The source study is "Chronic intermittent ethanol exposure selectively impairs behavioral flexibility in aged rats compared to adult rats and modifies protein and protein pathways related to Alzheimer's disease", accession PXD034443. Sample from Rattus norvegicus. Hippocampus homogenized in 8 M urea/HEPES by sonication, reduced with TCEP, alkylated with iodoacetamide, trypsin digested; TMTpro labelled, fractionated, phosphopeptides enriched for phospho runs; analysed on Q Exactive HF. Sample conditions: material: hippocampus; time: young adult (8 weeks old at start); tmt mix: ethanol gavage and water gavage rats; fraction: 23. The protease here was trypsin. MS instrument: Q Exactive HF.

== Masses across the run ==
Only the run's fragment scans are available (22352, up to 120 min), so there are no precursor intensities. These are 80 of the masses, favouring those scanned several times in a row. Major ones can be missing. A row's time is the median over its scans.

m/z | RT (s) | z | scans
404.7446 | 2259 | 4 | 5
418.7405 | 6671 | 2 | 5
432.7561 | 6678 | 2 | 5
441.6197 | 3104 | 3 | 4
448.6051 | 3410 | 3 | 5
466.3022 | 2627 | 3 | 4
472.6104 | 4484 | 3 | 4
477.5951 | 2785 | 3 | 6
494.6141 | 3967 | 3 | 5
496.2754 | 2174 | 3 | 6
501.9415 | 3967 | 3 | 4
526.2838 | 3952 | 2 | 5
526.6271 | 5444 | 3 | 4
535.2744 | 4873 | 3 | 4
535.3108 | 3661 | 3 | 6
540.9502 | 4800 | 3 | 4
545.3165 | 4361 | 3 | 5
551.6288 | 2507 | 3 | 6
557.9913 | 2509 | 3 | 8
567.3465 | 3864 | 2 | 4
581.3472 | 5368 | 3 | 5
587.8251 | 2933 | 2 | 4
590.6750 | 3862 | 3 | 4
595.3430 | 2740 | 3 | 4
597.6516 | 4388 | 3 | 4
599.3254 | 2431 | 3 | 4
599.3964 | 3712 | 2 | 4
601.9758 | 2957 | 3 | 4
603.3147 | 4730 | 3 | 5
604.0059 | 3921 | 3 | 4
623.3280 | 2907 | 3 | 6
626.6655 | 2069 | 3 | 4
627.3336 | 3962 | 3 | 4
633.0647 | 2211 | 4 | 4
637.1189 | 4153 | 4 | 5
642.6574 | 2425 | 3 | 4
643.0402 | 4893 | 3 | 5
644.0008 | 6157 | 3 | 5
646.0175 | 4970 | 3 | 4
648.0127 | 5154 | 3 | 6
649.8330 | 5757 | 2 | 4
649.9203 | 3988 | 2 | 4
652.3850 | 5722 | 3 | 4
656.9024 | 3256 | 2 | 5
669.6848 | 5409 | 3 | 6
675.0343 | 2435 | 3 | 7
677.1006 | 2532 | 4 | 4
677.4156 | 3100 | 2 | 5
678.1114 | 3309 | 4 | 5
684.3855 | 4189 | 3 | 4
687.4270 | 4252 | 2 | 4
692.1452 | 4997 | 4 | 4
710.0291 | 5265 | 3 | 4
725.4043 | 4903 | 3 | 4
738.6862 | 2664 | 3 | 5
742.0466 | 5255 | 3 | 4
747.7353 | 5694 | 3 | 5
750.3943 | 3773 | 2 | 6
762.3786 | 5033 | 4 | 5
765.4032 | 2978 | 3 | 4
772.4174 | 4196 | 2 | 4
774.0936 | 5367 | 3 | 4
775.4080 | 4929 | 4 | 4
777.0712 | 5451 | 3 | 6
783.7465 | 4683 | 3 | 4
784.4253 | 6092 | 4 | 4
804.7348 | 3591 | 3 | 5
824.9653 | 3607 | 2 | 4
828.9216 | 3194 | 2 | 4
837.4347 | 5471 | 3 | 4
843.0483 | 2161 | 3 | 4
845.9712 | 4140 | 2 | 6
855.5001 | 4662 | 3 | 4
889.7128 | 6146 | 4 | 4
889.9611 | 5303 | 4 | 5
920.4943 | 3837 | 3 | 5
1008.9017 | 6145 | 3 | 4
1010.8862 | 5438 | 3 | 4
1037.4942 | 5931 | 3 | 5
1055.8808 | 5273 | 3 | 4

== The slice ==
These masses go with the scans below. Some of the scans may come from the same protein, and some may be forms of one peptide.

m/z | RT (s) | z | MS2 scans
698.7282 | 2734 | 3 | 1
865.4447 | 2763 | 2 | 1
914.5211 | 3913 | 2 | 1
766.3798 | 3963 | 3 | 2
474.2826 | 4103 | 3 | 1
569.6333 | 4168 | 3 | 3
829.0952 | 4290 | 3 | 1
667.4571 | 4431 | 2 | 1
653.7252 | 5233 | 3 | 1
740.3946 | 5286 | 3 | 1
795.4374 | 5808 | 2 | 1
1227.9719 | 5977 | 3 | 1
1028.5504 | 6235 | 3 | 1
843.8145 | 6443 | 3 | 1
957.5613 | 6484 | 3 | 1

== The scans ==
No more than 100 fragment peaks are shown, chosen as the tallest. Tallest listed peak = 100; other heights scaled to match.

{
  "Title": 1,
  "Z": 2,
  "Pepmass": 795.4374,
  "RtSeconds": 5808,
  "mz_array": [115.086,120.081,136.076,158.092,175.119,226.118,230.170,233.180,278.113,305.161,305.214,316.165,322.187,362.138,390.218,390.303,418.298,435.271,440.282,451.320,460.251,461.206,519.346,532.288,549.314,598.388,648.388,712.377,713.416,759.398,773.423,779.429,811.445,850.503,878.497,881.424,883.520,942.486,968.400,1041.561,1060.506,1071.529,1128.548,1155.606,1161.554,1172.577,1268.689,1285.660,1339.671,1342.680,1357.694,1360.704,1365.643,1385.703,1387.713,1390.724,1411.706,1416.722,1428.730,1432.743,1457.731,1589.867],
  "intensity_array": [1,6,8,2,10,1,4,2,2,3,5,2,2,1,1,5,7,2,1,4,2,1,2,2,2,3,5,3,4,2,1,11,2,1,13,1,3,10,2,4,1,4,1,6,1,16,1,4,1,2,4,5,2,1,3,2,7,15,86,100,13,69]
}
Annotated peaks:
m/z 175.119: y1
m/z 322.187: y2
m/z 435.271: y3
m/z 549.314: y4
m/z 712.377: y5
m/z 811.445: y6
m/z 942.486: y7
m/z 1071.529: y8
m/z 1172.577: y9
m/z 418.298: b1
m/z 519.346: b2
m/z 648.388: b3
m/z 779.429: b4
m/z 878.497: b5
m/z 1041.561: b6
m/z 1155.606: b7
m/z 1268.689: b8
m/z 158.092: y1-NH3
m/z 305.161: y2-NH3
m/z 532.288: y4-NH3
m/z 390.303: a1
m/z 850.503: a5
m/z 1589.867: precursor
m/z 362.138: internal-TEM
m/z 461.206: internal-TEMV
m/z 120.081: F immonium
m/z 136.076: Y immonium
m/z 305.214: whole tag
What it could be:
1. [TMTpro]-ITEMVYNIFR (confident)
Source protein: Neurobeachin (Nbea, A0A8I6AB61)

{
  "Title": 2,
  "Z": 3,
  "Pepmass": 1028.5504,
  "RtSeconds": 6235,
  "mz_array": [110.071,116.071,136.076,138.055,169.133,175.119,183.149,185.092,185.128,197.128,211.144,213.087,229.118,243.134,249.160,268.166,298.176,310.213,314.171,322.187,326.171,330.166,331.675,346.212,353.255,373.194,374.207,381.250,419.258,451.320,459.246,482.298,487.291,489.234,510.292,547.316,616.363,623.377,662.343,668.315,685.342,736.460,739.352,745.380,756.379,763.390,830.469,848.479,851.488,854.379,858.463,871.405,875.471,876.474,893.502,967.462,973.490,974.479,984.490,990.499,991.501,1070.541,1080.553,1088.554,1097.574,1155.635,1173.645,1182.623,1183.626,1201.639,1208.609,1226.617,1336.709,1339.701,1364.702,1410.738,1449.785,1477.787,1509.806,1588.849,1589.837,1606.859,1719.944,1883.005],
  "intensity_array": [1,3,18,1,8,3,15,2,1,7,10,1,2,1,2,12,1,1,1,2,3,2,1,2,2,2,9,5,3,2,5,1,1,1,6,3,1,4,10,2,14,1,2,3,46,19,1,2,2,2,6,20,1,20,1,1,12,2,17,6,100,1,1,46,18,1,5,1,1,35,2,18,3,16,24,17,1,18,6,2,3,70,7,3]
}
Annotated peaks:
m/z 175.119: y1
m/z 322.187: y2
m/z 459.246: y3
m/z 685.342: y5
m/z 756.379: y6
m/z 871.405: y7
m/z 984.490: y8
m/z 1097.574: y9
m/z 1226.617: y10
m/z 1339.701: y11
m/z 1410.738: y12
m/z 1509.806: y13
m/z 1606.859: y14
m/z 1719.944: y15
m/z 1883.005: y16
m/z 419.258: b1
m/z 547.316: b2
m/z 662.343: b3
m/z 763.390: b4
m/z 876.474: b5
m/z 991.501: b6
m/z 1088.554: b7
m/z 1201.639: b8
m/z 1364.702: b9
m/z 1477.787: b10
m/z 668.315: y5-NH3
m/z 739.352: y6-NH3
m/z 854.379: y7-NH3
m/z 967.462: y8-NH3
m/z 1080.553: y9-NH3
m/z 1208.609: y10-H2O
m/z 1588.849: y14-H2O
m/z 1589.837: y14-NH3
m/z 745.380: b4-H2O
m/z 858.463: b5-H2O
m/z 973.490: b6-H2O
m/z 974.479: b6-NH3
m/z 1070.541: b7-H2O
m/z 1183.626: b8-H2O
m/z 848.479: a5
m/z 1173.645: a8
m/z 1336.709: a9
m/z 1449.785: a10
m/z 169.133: internal-PV-CO
m/z 183.149: internal-PI-CO
m/z 185.092: internal-DP-CO
m/z 185.128: internal-AL
m/z 197.128: internal-PV
m/z 211.144: internal-PI
m/z 213.087: internal-DP
m/z 229.118: internal-LD
m/z 243.134: internal-LE
m/z 268.166: internal-PVA
m/z 310.213: internal-LPV
m/z 314.171: internal-ALE
m/z 326.171: internal-LDP
m/z 330.166: internal-DTL
m/z 374.207: internal-PIY
m/z 381.250: internal-LPVA
m/z 487.291: internal-PIYL
m/z 489.234: internal-DPIY
m/z 510.292: internal-PVALE
m/z 623.377: internal-PVALEL
m/z 110.071: H immonium
m/z 136.076: Y immonium
What it could be:
1. [TMTpro]-NQDTLDPIYLPVALELLDAPEHFR (confident)
Source protein: Transmembrane protein 132A (Tmem132a, G3V963)

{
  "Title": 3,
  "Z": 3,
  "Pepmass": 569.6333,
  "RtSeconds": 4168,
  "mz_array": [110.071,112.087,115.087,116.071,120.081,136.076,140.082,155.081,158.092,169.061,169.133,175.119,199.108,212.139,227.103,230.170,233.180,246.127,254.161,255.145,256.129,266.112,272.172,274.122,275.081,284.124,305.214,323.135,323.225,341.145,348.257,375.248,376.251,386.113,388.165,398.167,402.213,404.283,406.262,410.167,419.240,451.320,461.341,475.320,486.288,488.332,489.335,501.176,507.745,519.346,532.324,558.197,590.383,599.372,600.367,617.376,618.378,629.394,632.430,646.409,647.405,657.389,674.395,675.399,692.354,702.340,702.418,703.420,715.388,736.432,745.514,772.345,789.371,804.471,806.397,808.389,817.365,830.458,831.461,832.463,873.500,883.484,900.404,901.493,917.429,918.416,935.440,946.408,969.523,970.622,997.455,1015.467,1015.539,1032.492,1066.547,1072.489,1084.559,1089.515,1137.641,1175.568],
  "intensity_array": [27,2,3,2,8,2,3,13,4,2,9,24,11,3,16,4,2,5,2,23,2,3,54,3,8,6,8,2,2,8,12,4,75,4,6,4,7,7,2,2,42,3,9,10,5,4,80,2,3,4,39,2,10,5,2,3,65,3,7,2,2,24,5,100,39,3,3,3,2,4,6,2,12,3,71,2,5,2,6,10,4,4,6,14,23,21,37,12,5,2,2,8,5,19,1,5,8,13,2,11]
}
Annotated peaks:
m/z 175.119: y1
m/z 272.172: y2
m/z 419.240: y3
m/z 532.324: y4
m/z 692.354: y5
m/z 806.397: y6
m/z 935.440: y7
m/z 1032.492: y8
m/z 1089.515: y9
m/z 376.251: b1
m/z 489.335: b2
m/z 618.378: b3
m/z 675.399: b4
m/z 901.493: b6
m/z 1015.539: b7
m/z 1175.568: b8
m/z 158.092: y1-NH3
m/z 254.161: y2-H2O
m/z 255.145: y2-NH3
m/z 402.213: y3-NH3
m/z 789.371: y6-NH3
m/z 917.429: y7-H2O
m/z 918.416: y7-NH3
m/z 1015.467: y8-NH3
m/z 507.745: y8-H2O^2
m/z 1072.489: y9-NH3
m/z 600.367: b3-H2O
m/z 657.389: b4-H2O
m/z 883.484: b6-H2O
m/z 348.257: a1
m/z 461.341: a2
m/z 590.383: a3
m/z 647.405: a4
m/z 873.500: a6
m/z 155.081: internal-GP
m/z 199.108: internal-PE-CO
m/z 227.103: internal-PE
m/z 246.127: internal-C[Carbamidomethyl]L-CO
m/z 266.112: internal-EGP-H2O
m/z 274.122: internal-C[Carbamidomethyl]L
m/z 275.081: internal-NC[Carbamidomethyl]
m/z 284.124: internal-EGP
m/z 323.135: internal-PEN-H2O
m/z 341.145: internal-PEN
m/z 388.165: internal-NC[Carbamidomethyl]L
m/z 398.167: internal-GPEN
m/z 501.176: internal-PENC[Carbamidomethyl]
m/z 112.087: R-NH3 immonium
m/z 120.081: F immonium
m/z 305.214: whole tag
What it could be:
1. [TMTpro]-ALEGPENC[Carbamidomethyl]LFPR (confident)
Source protein: Neurobeachin (Nbea, A0A8I6AB61)

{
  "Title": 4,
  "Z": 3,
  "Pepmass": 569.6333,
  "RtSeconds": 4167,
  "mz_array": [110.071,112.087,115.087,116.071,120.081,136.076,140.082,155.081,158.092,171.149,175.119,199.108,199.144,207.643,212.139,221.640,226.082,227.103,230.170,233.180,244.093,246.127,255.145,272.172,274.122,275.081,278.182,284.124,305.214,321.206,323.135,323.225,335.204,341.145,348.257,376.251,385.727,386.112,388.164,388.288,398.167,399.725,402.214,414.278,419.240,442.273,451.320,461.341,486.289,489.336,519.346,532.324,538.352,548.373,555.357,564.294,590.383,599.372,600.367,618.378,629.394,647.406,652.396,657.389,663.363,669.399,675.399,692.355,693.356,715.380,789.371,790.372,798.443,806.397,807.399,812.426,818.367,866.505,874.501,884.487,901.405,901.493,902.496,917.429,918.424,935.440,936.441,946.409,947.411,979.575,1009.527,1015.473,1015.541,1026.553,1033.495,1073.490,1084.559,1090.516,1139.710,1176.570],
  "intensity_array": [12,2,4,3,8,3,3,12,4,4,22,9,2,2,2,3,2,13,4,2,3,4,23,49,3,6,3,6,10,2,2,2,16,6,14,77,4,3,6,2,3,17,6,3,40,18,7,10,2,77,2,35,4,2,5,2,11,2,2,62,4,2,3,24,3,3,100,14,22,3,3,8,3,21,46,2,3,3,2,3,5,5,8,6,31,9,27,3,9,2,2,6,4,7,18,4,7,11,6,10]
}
Same precursor as scan 3 and at about the same time. Recurring here: that scan's b7, y1, y2, y3, y4, y5, y6 and y7.
Annotated peaks:
m/z 175.119: y1
m/z 272.172: y2
m/z 419.240: y3
m/z 532.324: y4
m/z 692.355: y5
m/z 806.397: y6
m/z 935.440: y7
m/z 376.251: b1
m/z 489.336: b2
m/z 618.378: b3
m/z 675.399: b4
m/z 901.493: b6
m/z 1015.541: b7
m/z 158.092: y1-NH3
m/z 255.145: y2-NH3
m/z 402.214: y3-NH3
m/z 789.371: y6-NH3
m/z 917.429: y7-H2O
m/z 1015.473: y8-NH3
m/z 600.367: b3-H2O
m/z 657.389: b4-H2O
m/z 348.257: a1
m/z 461.341: a2
m/z 590.383: a3
m/z 647.406: a4
m/z 155.081: internal-GP
m/z 199.108: internal-PE-CO
m/z 226.082: internal-EN-H2O
m/z 227.103: internal-PE
m/z 244.093: internal-EN
m/z 246.127: internal-C[Carbamidomethyl]L-CO
m/z 274.122: internal-C[Carbamidomethyl]L
m/z 275.081: internal-NC[Carbamidomethyl]
m/z 284.124: internal-EGP
m/z 323.135: internal-PEN-H2O
m/z 341.145: internal-PEN
m/z 388.164: internal-NC[Carbamidomethyl]L
m/z 398.167: internal-GPEN
m/z 112.087: R-NH3 immonium
m/z 120.081: F immonium
m/z 305.214: whole tag
What it could be:
1. [TMTpro]-ALEGPENC[Carbamidomethyl]LFPR (confident)
Source protein: Neurobeachin (Nbea, A0A8I6AB61)

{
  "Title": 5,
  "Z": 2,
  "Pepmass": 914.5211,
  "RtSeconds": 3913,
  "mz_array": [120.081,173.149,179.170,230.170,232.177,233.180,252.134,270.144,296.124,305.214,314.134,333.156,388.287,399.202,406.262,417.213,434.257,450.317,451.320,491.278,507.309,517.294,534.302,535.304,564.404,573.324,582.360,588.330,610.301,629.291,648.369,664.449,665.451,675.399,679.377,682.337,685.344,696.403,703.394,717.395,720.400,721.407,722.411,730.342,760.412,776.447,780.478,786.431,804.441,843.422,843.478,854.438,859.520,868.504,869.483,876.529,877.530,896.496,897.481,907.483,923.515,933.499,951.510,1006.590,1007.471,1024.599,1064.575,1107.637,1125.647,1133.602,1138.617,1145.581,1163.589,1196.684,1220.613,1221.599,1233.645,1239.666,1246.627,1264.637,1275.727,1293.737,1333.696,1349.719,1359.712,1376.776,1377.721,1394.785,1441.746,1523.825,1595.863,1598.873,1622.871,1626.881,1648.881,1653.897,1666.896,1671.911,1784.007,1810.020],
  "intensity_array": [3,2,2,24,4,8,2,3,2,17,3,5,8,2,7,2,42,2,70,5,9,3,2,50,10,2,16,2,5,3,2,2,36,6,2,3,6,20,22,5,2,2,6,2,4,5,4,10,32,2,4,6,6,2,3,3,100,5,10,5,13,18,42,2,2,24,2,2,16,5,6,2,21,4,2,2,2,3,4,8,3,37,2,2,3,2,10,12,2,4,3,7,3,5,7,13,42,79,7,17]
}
Annotated peaks:
m/z 451.320: y1
m/z 564.404: y2
m/z 665.451: y3
m/z 780.478: y4
m/z 877.530: y5
m/z 1024.599: y6
m/z 1125.647: y7
m/z 1196.684: y8
m/z 1293.737: y9
m/z 1394.785: y10
m/z 434.257: b1
m/z 535.304: b2
m/z 703.394: b4
m/z 804.441: b5
m/z 951.510: b6
m/z 1163.589: b8
m/z 1264.637: b9
m/z 1377.721: b10
m/z 859.520: y5-H2O
m/z 1006.590: y6-H2O
m/z 1107.637: y7-H2O
m/z 1275.727: y9-H2O
m/z 1376.776: y10-H2O
m/z 517.294: b2-H2O
m/z 786.431: b5-H2O
m/z 933.499: b6-H2O
m/z 1145.581: b8-H2O
m/z 1246.627: b9-H2O
m/z 1359.712: b10-H2O
m/z 406.262: a1
m/z 507.309: a2
m/z 675.399: a4
m/z 776.447: a5
m/z 923.515: a6
m/z 1349.719: a10
m/z 252.134: internal-TPA-H2O
m/z 270.144: internal-TPA
m/z 296.124: internal-PDT-H2O
m/z 314.134: internal-PDT
m/z 417.213: internal-PATF
m/z 629.291: internal-PATFPD
m/z 120.081: F immonium
m/z 305.214: whole tag
What it could be:
1. [TMTpro]-ETPATFPDTIK[TMTpro] (confident)
Source protein: Neurobeachin (Nbea, A0A8I6AB61)

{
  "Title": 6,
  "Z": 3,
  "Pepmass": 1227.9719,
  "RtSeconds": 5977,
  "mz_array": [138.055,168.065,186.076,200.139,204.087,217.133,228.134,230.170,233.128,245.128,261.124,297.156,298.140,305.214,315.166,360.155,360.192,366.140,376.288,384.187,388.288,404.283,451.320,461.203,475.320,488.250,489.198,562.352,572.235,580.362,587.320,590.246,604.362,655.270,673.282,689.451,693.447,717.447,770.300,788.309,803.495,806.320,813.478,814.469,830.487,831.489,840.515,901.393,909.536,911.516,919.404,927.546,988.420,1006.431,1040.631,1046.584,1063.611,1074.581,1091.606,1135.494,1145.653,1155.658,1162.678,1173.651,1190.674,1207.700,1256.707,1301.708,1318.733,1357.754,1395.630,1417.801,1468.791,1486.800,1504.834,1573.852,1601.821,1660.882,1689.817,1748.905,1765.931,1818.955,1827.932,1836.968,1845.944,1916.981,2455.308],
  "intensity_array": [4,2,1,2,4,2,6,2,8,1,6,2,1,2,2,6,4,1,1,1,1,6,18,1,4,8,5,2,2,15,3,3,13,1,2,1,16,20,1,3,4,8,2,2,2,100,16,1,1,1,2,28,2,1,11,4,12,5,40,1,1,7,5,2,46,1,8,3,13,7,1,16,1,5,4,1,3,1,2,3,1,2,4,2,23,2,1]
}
Annotated peaks:
m/z 451.320: y1
m/z 580.362: y2
m/z 693.447: y3
m/z 840.515: y4
m/z 927.546: y5
m/z 1040.631: y6
m/z 1155.658: y7
m/z 1256.707: y8
m/z 1357.754: y9
m/z 1486.800: y10
m/z 1601.821: y11
m/z 1748.905: y12
m/z 1845.944: y13
m/z 1916.981: y14
m/z 404.283: b1
m/z 475.320: b2
m/z 604.362: b3
m/z 717.447: b4
m/z 831.489: b5
m/z 1091.606: b7
m/z 1190.674: b8
m/z 1318.733: b9
m/z 1417.801: b10
m/z 1504.834: b11
m/z 1765.931: b14
m/z 1836.968: b15
m/z 562.352: y2-H2O
m/z 909.536: y5-H2O
m/z 1468.791: y10-H2O
m/z 1827.932: y13-H2O
m/z 813.478: b5-H2O
m/z 814.469: b5-NH3
m/z 911.516: b6-NH3
m/z 1074.581: b7-NH3
m/z 1173.651: b8-NH3
m/z 1301.708: b9-NH3
m/z 1573.852: b12-H2O
m/z 1660.882: b13-H2O
m/z 1818.955: b15-H2O
m/z 376.288: a1
m/z 689.451: a4
m/z 803.495: a5
m/z 1063.611: a7
m/z 1162.678: a8
m/z 200.139: internal-LN-CO
m/z 217.133: internal-PF-CO
m/z 228.134: internal-LN
m/z 233.128: internal-PY-CO
m/z 245.128: internal-PF
m/z 261.124: internal-PY
m/z 297.156: internal-QVS-H2O
m/z 315.166: internal-QVS
m/z 360.155: internal-PFD
m/z 360.192: internal-PYV
m/z 488.250: internal-LNPY
m/z 489.198: internal-PFDE
m/z 587.320: internal-PYVQV
m/z 590.246: internal-PFDET
m/z 305.214: whole tag
What it could be:
1. [TMTpro]-VAELNPYVQVSSSSAPFDETTDLSFLEK[TMTpro] (confident)
Source protein: Ubiquitin-like modifier activating enzyme 6 (Uba6, A0ABK0LTY5)

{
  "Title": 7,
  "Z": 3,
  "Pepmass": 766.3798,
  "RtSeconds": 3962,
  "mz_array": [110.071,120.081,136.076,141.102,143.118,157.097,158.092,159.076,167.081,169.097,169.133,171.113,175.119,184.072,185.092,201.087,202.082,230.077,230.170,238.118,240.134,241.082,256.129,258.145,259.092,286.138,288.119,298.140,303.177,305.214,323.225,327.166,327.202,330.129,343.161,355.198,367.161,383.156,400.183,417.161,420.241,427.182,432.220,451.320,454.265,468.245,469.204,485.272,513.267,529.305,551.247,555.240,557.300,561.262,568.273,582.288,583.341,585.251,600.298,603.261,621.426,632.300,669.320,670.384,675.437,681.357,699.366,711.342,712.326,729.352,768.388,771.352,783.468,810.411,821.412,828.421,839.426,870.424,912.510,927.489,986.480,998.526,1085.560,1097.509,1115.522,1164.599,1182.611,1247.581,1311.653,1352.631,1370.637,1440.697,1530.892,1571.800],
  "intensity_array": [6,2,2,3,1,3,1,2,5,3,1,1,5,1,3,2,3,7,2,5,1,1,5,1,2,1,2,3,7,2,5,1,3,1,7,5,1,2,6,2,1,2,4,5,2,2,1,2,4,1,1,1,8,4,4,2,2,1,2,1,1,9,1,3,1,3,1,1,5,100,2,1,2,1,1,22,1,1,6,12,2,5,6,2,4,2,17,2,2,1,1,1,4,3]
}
Annotated peaks:
m/z 175.119: y1
m/z 303.177: y2
m/z 432.220: y3
m/z 561.262: y4
m/z 632.300: y5
m/z 729.352: y6
m/z 828.421: y7
m/z 927.489: y8
m/z 998.526: y9
m/z 1085.560: y10
m/z 1182.611: y11
m/z 1311.653: y12
m/z 1440.697: y13
m/z 230.077: b2
m/z 343.161: b3
m/z 400.183: b4
m/z 513.267: b5
m/z 600.298: b6
m/z 699.366: b7
m/z 986.480: b10
m/z 1115.522: b11
m/z 1370.637: b14
m/z 158.092: y1-NH3
m/z 711.342: y6-H2O
m/z 712.326: y6-NH3
m/z 810.411: y7-H2O
m/z 1164.599: y11-H2O
m/z 383.156: b4-NH3
m/z 582.288: b6-H2O
m/z 681.357: b7-H2O
m/z 768.388: b8-H2O
m/z 839.426: b9-H2O
m/z 1097.509: b11-H2O
m/z 1352.631: b14-H2O
m/z 202.082: a2
m/z 485.272: a5
m/z 141.102: internal-PA-CO
m/z 143.118: internal-LG-CO
m/z 157.097: internal-PS-CO
m/z 159.076: internal-SA
m/z 167.081: internal-PS-H2O
m/z 169.097: internal-PA
m/z 171.113: internal-LG
m/z 185.092: internal-PS
m/z 201.087: internal-AE
m/z 238.118: internal-PSA-H2O
m/z 240.134: internal-GLS-H2O
m/z 241.082: internal-EE-H2O
m/z 256.129: internal-PSA
m/z 258.145: internal-GLS
m/z 259.092: internal-EE
m/z 286.138: internal-DLG
m/z 288.119: internal-SAE
m/z 298.140: internal-PAE
m/z 330.129: internal-AEE
m/z 355.198: internal-PSAV
m/z 417.161: internal-SAEE
m/z 427.182: internal-AEEP
m/z 454.265: internal-PSAVV
m/z 555.240: internal-PAEEQ
What it could be:
1. NDLGLSVSAEEPSAVVPAEEQR (confident)
Source protein: Transmembrane protein 132A (Tmem132a, G3V963)

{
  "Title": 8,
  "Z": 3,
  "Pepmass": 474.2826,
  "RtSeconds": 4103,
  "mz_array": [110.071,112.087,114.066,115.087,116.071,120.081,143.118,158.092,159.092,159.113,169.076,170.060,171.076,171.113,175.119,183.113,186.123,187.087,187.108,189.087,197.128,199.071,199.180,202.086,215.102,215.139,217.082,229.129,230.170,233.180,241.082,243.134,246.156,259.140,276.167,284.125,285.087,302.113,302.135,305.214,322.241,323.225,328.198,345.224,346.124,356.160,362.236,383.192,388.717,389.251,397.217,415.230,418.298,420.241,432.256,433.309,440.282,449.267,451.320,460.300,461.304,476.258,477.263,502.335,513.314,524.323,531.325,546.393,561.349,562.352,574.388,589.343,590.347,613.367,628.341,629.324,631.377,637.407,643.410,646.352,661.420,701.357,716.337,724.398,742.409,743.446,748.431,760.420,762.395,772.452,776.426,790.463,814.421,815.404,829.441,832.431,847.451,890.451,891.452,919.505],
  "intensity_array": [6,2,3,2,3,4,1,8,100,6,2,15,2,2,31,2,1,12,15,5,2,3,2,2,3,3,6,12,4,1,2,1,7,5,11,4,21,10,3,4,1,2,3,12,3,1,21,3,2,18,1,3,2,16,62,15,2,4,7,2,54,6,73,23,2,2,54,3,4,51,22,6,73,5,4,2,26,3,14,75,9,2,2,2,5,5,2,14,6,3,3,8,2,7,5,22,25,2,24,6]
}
Annotated peaks:
m/z 175.119: y1
m/z 276.167: y2
m/z 389.251: y3
m/z 502.335: y4
m/z 631.377: y5
m/z 760.420: y6
m/z 847.451: y7
m/z 362.236: b1
m/z 461.304: b2
m/z 574.388: b3
m/z 661.420: b4
m/z 790.463: b5
m/z 919.505: b6
m/z 158.092: y1-NH3
m/z 259.140: y2-NH3
m/z 186.123: y3-H2O^2
m/z 613.367: y5-H2O
m/z 742.409: y6-H2O
m/z 829.441: y7-H2O
m/z 643.410: b4-H2O
m/z 772.452: b5-H2O
m/z 433.309: a2
m/z 546.393: a3
m/z 346.124: internal-SEE
m/z 112.087: R-NH3 immonium
m/z 305.214: whole tag
What it could be:
1. [TMTpro]-GVLSEELLTR (confident)
Source protein: Spermatogenesis associated 2-like (Spata2L, A0ABK0M6R4)

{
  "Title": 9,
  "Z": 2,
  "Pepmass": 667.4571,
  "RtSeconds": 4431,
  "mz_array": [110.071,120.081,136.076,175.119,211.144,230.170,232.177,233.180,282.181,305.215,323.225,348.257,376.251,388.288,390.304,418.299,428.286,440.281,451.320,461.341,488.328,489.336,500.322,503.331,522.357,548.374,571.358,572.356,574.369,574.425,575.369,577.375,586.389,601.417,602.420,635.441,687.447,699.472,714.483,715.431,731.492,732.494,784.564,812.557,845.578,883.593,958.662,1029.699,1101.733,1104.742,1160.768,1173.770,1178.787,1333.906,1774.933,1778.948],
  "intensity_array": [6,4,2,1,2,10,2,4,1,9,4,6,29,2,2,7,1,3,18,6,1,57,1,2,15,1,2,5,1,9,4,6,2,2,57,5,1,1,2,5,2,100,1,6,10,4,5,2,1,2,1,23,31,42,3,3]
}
Annotated peaks:
m/z 451.320: y1
m/z 522.357: y2
m/z 635.441: y3
m/z 732.494: y4
m/z 845.578: y5
m/z 958.662: y6
m/z 376.251: b1
m/z 489.336: b2
m/z 602.420: b3
m/z 699.472: b4
m/z 812.557: b5
m/z 883.593: b6
m/z 714.483: y4-H2O
m/z 348.257: a1
m/z 461.341: a2
m/z 574.425: a3
m/z 784.564: a5
m/z 1333.906: precursor
m/z 211.144: internal-IP
m/z 282.181: internal-PLA
m/z 305.215: whole tag
What it could be:
1. [TMTpro]-ALIPLAK[TMTpro] (confident)
Source protein: Transmembrane protein 132A (Tmem132a, G3V963)

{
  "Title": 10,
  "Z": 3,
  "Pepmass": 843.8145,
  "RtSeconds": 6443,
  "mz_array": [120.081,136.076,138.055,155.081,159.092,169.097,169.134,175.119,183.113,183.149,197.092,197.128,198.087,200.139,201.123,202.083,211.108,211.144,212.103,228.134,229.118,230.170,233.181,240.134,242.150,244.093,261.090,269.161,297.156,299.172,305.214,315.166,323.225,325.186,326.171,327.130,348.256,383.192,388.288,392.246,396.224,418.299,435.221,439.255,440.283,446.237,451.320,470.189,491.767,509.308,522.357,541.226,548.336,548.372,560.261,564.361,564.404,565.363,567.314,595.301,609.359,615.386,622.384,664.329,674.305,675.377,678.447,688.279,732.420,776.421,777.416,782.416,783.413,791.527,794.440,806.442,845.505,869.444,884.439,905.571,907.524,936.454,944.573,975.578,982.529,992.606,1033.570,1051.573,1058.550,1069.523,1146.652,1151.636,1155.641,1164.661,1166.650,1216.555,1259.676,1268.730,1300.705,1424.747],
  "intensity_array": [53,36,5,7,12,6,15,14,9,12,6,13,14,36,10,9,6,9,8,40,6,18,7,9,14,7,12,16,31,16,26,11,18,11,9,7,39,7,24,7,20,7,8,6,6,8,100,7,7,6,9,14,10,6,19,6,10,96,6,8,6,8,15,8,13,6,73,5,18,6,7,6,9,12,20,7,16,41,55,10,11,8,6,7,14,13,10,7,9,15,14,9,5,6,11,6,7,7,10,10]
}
Annotated peaks:
m/z 451.320: y1
m/z 565.363: y2
m/z 678.447: y3
m/z 791.527: y4
m/z 905.571: y5
m/z 992.606: y6
m/z 228.134: b2
m/z 299.172: b3
m/z 794.440: b8
m/z 907.524: b9
m/z 1051.573: b11
m/z 1164.661: b12
m/z 1424.747: b14
m/z 548.336: y2-NH3
m/z 975.578: y6-NH3
m/z 609.359: y8-NH3^2
m/z 211.108: b2-NH3
m/z 664.329: b7-NH3
m/z 777.416: b8-NH3
m/z 1033.570: b11-H2O
m/z 1146.652: b12-H2O
m/z 200.139: a2
m/z 242.150: internal-LAG
m/z 297.156: internal-ISN-H2O
m/z 315.166: internal-ISN
m/z 325.186: internal-AGPV
m/z 326.171: internal-PVE
m/z 383.192: internal-GPVE
m/z 439.255: internal-PVEI
m/z 305.214: whole tag
What it could be:
1. NLAGPVEIIGSIMEISNLLNK[TMTpro] (confident)
Source protein: SH3 and PX domains 2A (Sh3pxd2a, A0ABK0LP68)

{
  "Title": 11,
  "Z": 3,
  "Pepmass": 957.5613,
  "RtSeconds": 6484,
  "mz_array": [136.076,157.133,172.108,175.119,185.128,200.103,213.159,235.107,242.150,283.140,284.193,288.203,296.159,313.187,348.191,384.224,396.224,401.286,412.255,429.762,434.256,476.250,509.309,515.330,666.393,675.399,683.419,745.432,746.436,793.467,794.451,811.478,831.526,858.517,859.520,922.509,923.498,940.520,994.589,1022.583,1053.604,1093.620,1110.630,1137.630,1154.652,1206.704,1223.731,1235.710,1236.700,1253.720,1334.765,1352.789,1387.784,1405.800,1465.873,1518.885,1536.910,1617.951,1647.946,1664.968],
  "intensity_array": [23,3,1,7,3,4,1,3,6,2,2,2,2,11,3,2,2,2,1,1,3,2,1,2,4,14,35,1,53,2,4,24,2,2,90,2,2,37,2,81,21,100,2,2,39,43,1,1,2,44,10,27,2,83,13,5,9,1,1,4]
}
Annotated peaks:
m/z 175.119: y1
m/z 288.203: y2
m/z 401.286: y3
m/z 515.330: y4
m/z 683.419: y6
m/z 811.478: y7
m/z 940.520: y8
m/z 1053.604: y9
m/z 1154.652: y10
m/z 1253.720: y11
m/z 1352.789: y12
m/z 1465.873: y13
m/z 1536.910: y14
m/z 1664.968: y15
m/z 434.256: b1
m/z 675.399: b3
m/z 746.436: b4
m/z 859.520: b5
m/z 1022.583: b6
m/z 1093.620: b7
m/z 1206.704: b8
m/z 1334.765: b9
m/z 1405.800: b10
m/z 1518.885: b11
m/z 1617.951: b12
m/z 666.393: y6-NH3
m/z 794.451: y7-NH3
m/z 922.509: y8-H2O
m/z 923.498: y8-NH3
m/z 1137.630: y10-NH3
m/z 1235.710: y11-H2O
m/z 1236.700: y11-NH3
m/z 1647.946: y15-NH3
m/z 1387.784: b10-H2O
m/z 831.526: a5
m/z 994.589: a6
m/z 157.133: internal-AL-CO
m/z 172.108: internal-QA-CO
m/z 185.128: internal-AL
m/z 200.103: internal-QA
m/z 213.159: internal-LV
m/z 235.107: internal-YA
m/z 242.150: internal-LQ
m/z 283.140: internal-PAN
m/z 313.187: internal-LQA
m/z 348.191: internal-ALY
m/z 384.224: internal-ALQA
m/z 396.224: internal-PANL
m/z 412.255: internal-QALV
m/z 476.250: internal-QALY
m/z 509.309: internal-PANLL
m/z 136.076: Y immonium
What it could be:
1. [TMTpro]-ELQALYALQALVVTLEQPANLLR (confident)
Source protein: Eukaryotic translation initiation factor 4 gamma 1 (Eif4g1, D3ZU13)

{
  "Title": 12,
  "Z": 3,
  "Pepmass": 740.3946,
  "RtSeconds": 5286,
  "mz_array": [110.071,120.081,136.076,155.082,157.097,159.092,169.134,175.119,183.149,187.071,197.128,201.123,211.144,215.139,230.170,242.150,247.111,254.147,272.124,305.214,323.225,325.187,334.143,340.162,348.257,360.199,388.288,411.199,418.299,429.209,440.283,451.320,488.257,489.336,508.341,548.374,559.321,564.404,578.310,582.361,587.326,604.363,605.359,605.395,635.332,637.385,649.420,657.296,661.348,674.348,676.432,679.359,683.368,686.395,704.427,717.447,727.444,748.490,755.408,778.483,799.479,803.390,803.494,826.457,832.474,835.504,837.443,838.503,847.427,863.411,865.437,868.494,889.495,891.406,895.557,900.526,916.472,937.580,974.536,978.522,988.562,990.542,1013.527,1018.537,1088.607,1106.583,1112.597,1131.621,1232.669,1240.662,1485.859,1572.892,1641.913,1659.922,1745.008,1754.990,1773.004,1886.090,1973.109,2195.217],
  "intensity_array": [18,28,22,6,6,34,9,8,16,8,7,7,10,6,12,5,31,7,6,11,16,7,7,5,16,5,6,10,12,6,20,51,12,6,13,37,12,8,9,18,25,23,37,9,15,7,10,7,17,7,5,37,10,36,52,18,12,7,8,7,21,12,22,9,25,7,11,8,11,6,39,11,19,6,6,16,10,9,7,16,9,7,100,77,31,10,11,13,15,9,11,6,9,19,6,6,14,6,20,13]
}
Annotated peaks:
m/z 175.119: y1
m/z 559.321: y5
m/z 674.348: y6
m/z 803.390: y7
m/z 916.472: y8
m/z 1013.527: y9
m/z 1112.597: y10
m/z 1240.662: y11
m/z 578.310: b3
m/z 679.359: b4
m/z 865.437: b5
m/z 978.522: b6
m/z 1106.583: b7
m/z 661.348: b4-H2O
m/z 847.427: b5-H2O
m/z 837.443: a5
m/z 325.187: internal-QVP
m/z 159.092: W immonium
m/z 305.214: whole tag
What it could be:
1. [TMTpro]-DASTWIQVPLEDTVSPR with an M+1 precursor (confident)
Source protein: Interleukin-6 receptor subunit beta (Il6st, P40190)

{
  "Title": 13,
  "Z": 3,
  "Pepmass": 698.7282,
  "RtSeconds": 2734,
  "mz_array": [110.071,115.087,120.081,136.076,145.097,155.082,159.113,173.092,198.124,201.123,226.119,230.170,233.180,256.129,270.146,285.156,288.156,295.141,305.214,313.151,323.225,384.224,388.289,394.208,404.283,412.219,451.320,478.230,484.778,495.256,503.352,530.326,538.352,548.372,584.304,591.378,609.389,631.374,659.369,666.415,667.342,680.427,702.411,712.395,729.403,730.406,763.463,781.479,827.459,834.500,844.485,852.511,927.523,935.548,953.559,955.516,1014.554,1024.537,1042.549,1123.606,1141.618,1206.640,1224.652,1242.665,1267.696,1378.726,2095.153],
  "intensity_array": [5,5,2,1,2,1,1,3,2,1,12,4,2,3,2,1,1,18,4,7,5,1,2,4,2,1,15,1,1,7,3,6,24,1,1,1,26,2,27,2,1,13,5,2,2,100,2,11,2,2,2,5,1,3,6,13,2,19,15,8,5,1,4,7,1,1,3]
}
Annotated peaks:
m/z 451.320: y1
m/z 538.352: y2
m/z 609.389: y3
m/z 680.427: y4
m/z 781.479: y5
m/z 852.511: y6
m/z 953.559: y7
m/z 530.326: b2
m/z 659.369: b3
m/z 730.406: b4
m/z 827.459: b5
m/z 955.516: b6
m/z 1042.549: b7
m/z 1141.618: b8
m/z 1242.665: b9
m/z 591.378: y3-H2O
m/z 763.463: y5-H2O
m/z 834.500: y6-H2O
m/z 935.548: y7-H2O
m/z 712.395: b4-H2O
m/z 1024.537: b7-H2O
m/z 1123.606: b8-H2O
m/z 1224.652: b9-H2O
m/z 631.374: a3
m/z 702.411: a4
m/z 927.523: a6
m/z 1014.554: a7
m/z 145.097: internal-TA-CO
m/z 155.082: internal-TA-H2O
m/z 173.092: internal-TA
m/z 198.124: internal-PQ-CO
m/z 201.123: internal-VT
m/z 226.119: internal-PQ
m/z 270.146: internal-SVT-H2O
m/z 288.156: internal-SVT
m/z 295.141: internal-PQS-H2O
m/z 313.151: internal-PQS
m/z 412.219: internal-PQSV
m/z 584.304: internal-PQSVTA
m/z 305.214: whole tag
What it could be:
1. [TMTpro]-PQEAPQSVTATAASK[TMTpro] (confident)
Source protein: Neurobeachin (Nbea, A0A8I6AB61)

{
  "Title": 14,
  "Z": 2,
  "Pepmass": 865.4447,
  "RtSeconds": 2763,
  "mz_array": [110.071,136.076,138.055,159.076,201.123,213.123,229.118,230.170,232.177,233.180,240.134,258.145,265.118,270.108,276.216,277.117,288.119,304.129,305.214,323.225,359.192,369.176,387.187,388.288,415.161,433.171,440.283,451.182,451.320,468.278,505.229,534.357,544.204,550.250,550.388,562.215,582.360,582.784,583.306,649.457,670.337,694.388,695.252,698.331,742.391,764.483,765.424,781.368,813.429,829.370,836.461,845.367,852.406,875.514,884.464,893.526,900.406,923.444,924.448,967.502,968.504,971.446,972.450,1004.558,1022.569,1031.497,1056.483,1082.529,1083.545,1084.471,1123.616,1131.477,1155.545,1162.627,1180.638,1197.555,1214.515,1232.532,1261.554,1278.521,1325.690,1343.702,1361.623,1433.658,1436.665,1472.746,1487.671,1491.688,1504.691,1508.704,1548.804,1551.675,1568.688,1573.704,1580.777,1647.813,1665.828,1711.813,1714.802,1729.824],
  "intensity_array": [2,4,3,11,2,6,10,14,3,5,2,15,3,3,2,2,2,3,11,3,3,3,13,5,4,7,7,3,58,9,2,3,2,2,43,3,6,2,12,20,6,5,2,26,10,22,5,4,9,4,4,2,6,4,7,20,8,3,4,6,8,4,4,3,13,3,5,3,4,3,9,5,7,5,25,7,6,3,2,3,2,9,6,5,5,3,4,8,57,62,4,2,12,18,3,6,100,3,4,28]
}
Annotated peaks:
m/z 451.320: y1
m/z 550.388: y2
m/z 649.457: y3
m/z 764.483: y4
m/z 893.526: y5
m/z 1022.569: y6
m/z 1123.616: y7
m/z 1180.638: y8
m/z 1343.702: y9
m/z 1472.746: y10
m/z 159.076: b2
m/z 258.145: b3
m/z 387.187: b4
m/z 550.250: b5
m/z 875.514: y5-H2O
m/z 1004.558: y6-H2O
m/z 1162.627: y8-H2O
m/z 1325.690: y9-H2O
m/z 240.134: b3-H2O
m/z 369.176: b4-H2O
m/z 1261.554: b12-H2O
m/z 359.192: a4
m/z 270.108: internal-GTE-H2O
m/z 288.119: internal-GTE
m/z 451.182: internal-EYGT
m/z 136.076: Y immonium
m/z 305.214: whole tag
What it could be:
1. SAVEYGTEEDVVK[TMTpro] (confident)
Source protein: Neurobeachin (Nbea, A0A8I6AB61)

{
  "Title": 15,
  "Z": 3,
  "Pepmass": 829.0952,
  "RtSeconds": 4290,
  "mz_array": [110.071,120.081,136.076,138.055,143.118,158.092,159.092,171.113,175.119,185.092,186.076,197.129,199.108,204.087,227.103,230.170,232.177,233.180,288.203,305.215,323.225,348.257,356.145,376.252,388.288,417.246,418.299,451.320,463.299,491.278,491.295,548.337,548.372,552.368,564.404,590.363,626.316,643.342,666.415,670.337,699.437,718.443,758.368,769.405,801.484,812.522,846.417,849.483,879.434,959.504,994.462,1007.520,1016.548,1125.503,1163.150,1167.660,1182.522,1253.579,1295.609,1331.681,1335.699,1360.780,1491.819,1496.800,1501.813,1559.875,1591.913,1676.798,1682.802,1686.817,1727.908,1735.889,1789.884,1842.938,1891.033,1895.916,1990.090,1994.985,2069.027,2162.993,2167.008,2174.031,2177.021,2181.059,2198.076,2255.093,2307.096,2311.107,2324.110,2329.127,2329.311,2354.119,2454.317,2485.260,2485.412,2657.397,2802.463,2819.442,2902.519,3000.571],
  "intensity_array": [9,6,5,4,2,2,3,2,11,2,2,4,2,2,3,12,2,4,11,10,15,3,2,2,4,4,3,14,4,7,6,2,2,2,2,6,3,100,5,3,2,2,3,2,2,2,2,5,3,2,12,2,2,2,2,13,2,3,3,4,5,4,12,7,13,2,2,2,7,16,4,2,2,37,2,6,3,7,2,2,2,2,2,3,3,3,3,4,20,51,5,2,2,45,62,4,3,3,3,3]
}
Annotated peaks:
m/z 175.119: y1
m/z 288.203: y2
m/z 417.246: y3
m/z 643.342: y5
m/z 758.368: y6
m/z 1360.780: y9
m/z 1491.819: y10
m/z 1735.889: y12
m/z 1895.916: y13
m/z 1994.985: y14
m/z 491.295: b1
m/z 590.363: b2
m/z 879.434: b4
m/z 994.462: b5
m/z 1125.503: b6
m/z 1182.522: b7
m/z 1295.609: b8
m/z 1727.908: b9
m/z 1842.938: b10
m/z 2069.027: b12
m/z 2198.076: b13
m/z 158.092: y1-NH3
m/z 626.316: y5-NH3
m/z 2181.059: b13-NH3
m/z 463.299: a1
m/z 2485.260: precursor
m/z 356.145: internal-PEE
m/z 718.443: internal-GLK[TMTpro]D
m/z 159.092: W immonium
m/z 305.215: whole tag
What it could be:
1. [TMTpro]-WVC[Carbamidomethyl]EDMGLK[TMTpro]DPEELR (confident)
Source protein: Transmembrane protein 132A (Tmem132a, G3V963)

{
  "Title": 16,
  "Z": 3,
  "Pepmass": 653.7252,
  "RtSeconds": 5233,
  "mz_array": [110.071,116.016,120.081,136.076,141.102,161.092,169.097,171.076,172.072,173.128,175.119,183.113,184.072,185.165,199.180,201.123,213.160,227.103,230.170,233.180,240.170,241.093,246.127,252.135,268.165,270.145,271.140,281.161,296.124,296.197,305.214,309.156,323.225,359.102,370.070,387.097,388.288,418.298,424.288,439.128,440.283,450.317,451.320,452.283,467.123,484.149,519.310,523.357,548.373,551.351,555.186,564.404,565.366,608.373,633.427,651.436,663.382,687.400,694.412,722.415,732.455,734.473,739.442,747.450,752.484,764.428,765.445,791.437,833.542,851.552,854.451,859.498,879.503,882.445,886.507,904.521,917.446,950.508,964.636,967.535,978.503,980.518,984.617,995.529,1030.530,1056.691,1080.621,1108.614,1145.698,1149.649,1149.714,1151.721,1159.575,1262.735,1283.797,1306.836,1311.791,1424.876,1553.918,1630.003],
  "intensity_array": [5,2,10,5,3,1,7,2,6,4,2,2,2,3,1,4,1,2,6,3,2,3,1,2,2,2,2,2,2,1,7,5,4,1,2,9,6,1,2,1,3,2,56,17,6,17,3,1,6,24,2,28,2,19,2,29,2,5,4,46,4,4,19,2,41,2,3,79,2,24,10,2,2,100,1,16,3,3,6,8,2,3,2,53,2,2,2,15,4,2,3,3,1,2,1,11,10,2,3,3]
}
Annotated peaks:
m/z 451.320: y1
m/z 564.404: y2
m/z 651.436: y3
m/z 752.484: y4
m/z 851.552: y5
m/z 964.636: y6
m/z 452.283: b1
m/z 551.351: b2
m/z 608.373: b3
m/z 722.415: b4
m/z 882.445: b5
m/z 995.529: b6
m/z 1108.614: b7
m/z 633.427: y3-H2O
m/z 734.473: y4-H2O
m/z 833.542: y5-H2O
m/z 978.503: b6-NH3
m/z 424.288: a1
m/z 523.357: a2
m/z 854.451: a5
m/z 967.535: a6
m/z 1080.621: a7
m/z 172.072: internal-GN
m/z 173.128: internal-VT-CO
m/z 183.113: internal-VT-H2O
m/z 185.165: internal-IV-CO
m/z 201.123: internal-VT
m/z 213.160: internal-IV
m/z 271.140: internal-VGN
m/z 120.081: F immonium
m/z 305.214: whole tag
What it could be:
1. [TMTpro]-FVGNC[Carbamidomethyl]LIVTSLK[TMTpro] (confident)
Source protein: Neurobeachin (Nbea, A0A8I6AB61)

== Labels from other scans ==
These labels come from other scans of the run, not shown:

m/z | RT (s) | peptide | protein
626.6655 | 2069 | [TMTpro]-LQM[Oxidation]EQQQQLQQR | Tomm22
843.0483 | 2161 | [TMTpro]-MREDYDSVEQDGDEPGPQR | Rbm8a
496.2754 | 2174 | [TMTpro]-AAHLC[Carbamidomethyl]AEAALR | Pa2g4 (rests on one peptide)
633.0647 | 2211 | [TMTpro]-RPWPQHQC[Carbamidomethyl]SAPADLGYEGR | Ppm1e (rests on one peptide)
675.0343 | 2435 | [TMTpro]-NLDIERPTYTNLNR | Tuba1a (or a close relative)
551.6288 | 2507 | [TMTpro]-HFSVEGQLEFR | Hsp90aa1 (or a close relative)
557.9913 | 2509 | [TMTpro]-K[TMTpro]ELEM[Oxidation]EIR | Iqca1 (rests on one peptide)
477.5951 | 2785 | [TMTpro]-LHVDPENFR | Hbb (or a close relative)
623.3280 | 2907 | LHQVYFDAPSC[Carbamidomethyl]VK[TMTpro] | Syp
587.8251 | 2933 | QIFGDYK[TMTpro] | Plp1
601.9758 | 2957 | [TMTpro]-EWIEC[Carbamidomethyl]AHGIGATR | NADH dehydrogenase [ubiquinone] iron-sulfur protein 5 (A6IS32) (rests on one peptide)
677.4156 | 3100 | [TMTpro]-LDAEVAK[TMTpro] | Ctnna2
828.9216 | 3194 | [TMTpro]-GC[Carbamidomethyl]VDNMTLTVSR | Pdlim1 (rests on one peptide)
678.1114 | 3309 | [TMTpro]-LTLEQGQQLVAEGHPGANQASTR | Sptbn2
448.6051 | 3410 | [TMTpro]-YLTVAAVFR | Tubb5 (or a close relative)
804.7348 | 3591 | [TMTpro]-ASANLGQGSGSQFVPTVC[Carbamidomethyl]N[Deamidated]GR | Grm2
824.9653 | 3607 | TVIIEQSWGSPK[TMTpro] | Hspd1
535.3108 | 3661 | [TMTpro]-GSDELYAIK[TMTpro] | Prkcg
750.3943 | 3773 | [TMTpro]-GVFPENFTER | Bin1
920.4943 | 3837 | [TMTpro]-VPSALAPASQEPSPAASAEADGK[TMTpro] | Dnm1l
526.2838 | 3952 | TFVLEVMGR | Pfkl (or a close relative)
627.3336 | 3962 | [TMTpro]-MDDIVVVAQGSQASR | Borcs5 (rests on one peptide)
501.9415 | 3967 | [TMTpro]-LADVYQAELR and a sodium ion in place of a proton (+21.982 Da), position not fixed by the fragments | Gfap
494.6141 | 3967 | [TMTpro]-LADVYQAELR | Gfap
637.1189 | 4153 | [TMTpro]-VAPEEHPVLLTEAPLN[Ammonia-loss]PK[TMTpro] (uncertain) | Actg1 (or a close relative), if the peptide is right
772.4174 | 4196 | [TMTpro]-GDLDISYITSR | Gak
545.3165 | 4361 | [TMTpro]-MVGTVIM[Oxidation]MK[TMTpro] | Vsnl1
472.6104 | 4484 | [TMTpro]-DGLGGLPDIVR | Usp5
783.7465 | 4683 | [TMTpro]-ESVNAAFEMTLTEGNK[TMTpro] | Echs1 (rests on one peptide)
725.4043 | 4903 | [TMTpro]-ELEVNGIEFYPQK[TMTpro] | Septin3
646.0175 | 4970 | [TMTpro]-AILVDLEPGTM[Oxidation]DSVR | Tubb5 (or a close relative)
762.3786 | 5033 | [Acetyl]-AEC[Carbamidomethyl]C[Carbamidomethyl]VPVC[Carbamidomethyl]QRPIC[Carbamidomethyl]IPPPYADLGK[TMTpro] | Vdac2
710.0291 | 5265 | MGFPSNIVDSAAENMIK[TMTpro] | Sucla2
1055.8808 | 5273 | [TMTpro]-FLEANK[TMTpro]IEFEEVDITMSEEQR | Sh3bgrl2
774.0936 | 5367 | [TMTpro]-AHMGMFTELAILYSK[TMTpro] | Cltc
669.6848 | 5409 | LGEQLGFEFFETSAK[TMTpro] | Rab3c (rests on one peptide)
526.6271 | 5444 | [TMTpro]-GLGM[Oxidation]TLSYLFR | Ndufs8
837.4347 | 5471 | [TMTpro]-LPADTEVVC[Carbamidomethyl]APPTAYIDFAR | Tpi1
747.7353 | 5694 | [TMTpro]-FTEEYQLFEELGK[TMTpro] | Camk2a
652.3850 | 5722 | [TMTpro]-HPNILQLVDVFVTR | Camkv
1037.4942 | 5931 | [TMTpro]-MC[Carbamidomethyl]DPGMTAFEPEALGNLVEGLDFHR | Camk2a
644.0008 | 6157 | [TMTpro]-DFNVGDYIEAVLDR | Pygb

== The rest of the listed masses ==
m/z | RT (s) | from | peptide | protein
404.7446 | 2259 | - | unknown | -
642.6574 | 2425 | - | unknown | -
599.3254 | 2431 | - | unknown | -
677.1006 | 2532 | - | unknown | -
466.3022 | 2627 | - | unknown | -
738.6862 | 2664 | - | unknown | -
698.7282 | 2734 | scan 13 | [TMTpro]-PQEAPQSVTATAASK[TMTpro] | Nbea
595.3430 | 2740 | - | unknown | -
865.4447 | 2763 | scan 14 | SAVEYGTEEDVVK[TMTpro] | Nbea
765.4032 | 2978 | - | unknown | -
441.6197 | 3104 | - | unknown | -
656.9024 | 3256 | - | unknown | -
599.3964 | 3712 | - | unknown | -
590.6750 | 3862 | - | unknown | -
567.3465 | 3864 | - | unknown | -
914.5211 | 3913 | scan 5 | [TMTpro]-ETPATFPDTIK[TMTpro] | Nbea
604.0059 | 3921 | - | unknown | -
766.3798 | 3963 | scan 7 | NDLGLSVSAEEPSAVVPAEEQR | Tmem132a
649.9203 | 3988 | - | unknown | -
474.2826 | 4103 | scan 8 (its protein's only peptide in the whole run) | [TMTpro]-GVLSEELLTR | Spata2L (rests on one peptide)
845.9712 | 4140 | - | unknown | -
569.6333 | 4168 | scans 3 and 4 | [TMTpro]-ALEGPENC[Carbamidomethyl]LFPR | Nbea
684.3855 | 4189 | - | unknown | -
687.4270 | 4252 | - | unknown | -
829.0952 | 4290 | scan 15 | [TMTpro]-WVC[Carbamidomethyl]EDMGLK[TMTpro]DPEELR | Tmem132a
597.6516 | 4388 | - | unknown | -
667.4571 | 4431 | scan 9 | [TMTpro]-ALIPLAK[TMTpro] | Tmem132a
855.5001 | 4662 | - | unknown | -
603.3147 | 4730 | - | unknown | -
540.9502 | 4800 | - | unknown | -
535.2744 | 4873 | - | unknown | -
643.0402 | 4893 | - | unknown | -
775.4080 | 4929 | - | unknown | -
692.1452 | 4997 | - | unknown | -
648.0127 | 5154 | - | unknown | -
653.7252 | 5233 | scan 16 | [TMTpro]-FVGNC[Carbamidomethyl]LIVTSLK[TMTpro] | Nbea
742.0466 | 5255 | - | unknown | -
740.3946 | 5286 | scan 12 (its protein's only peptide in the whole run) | [TMTpro]-DASTWIQVPLEDTVSPR with an M+1 precursor | Il6st (rests on one peptide)
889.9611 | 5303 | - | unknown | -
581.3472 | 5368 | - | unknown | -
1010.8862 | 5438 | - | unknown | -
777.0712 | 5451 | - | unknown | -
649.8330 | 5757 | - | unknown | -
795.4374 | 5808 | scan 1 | [TMTpro]-ITEMVYNIFR | Nbea
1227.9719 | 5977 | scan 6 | [TMTpro]-VAELNPYVQVSSSSAPFDETTDLSFLEK[TMTpro] | Uba6
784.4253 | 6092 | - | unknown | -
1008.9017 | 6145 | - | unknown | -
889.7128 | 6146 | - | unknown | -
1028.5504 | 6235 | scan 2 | [TMTpro]-NQDTLDPIYLPVALELLDAPEHFR | Tmem132a
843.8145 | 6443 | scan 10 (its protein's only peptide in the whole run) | NLAGPVEIIGSIMEISNLLNK[TMTpro] | Sh3pxd2a (rests on one peptide)
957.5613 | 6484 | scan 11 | [TMTpro]-ELQALYALQALVVTLEQPANLLR | Eif4g1
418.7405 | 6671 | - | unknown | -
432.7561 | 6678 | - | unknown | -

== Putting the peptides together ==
- Scans 1, 3, 4, 5, 13, 14 and 16: 6 peptides of Neurobeachin (Nbea, A0A8I6AB61). These scans cover residues 287-298, 904-913, 1496-1510, 1635-1645, 2089-2101 and 2808-2819 of its 2938 residues.
- Scans 2, 7, 9 and 15: 4 peptides of Transmembrane protein 132A (Tmem132a, G3V963). These scans cover residues 33-56, 395-401, 696-717 and 998-1012 of its 1022 residues.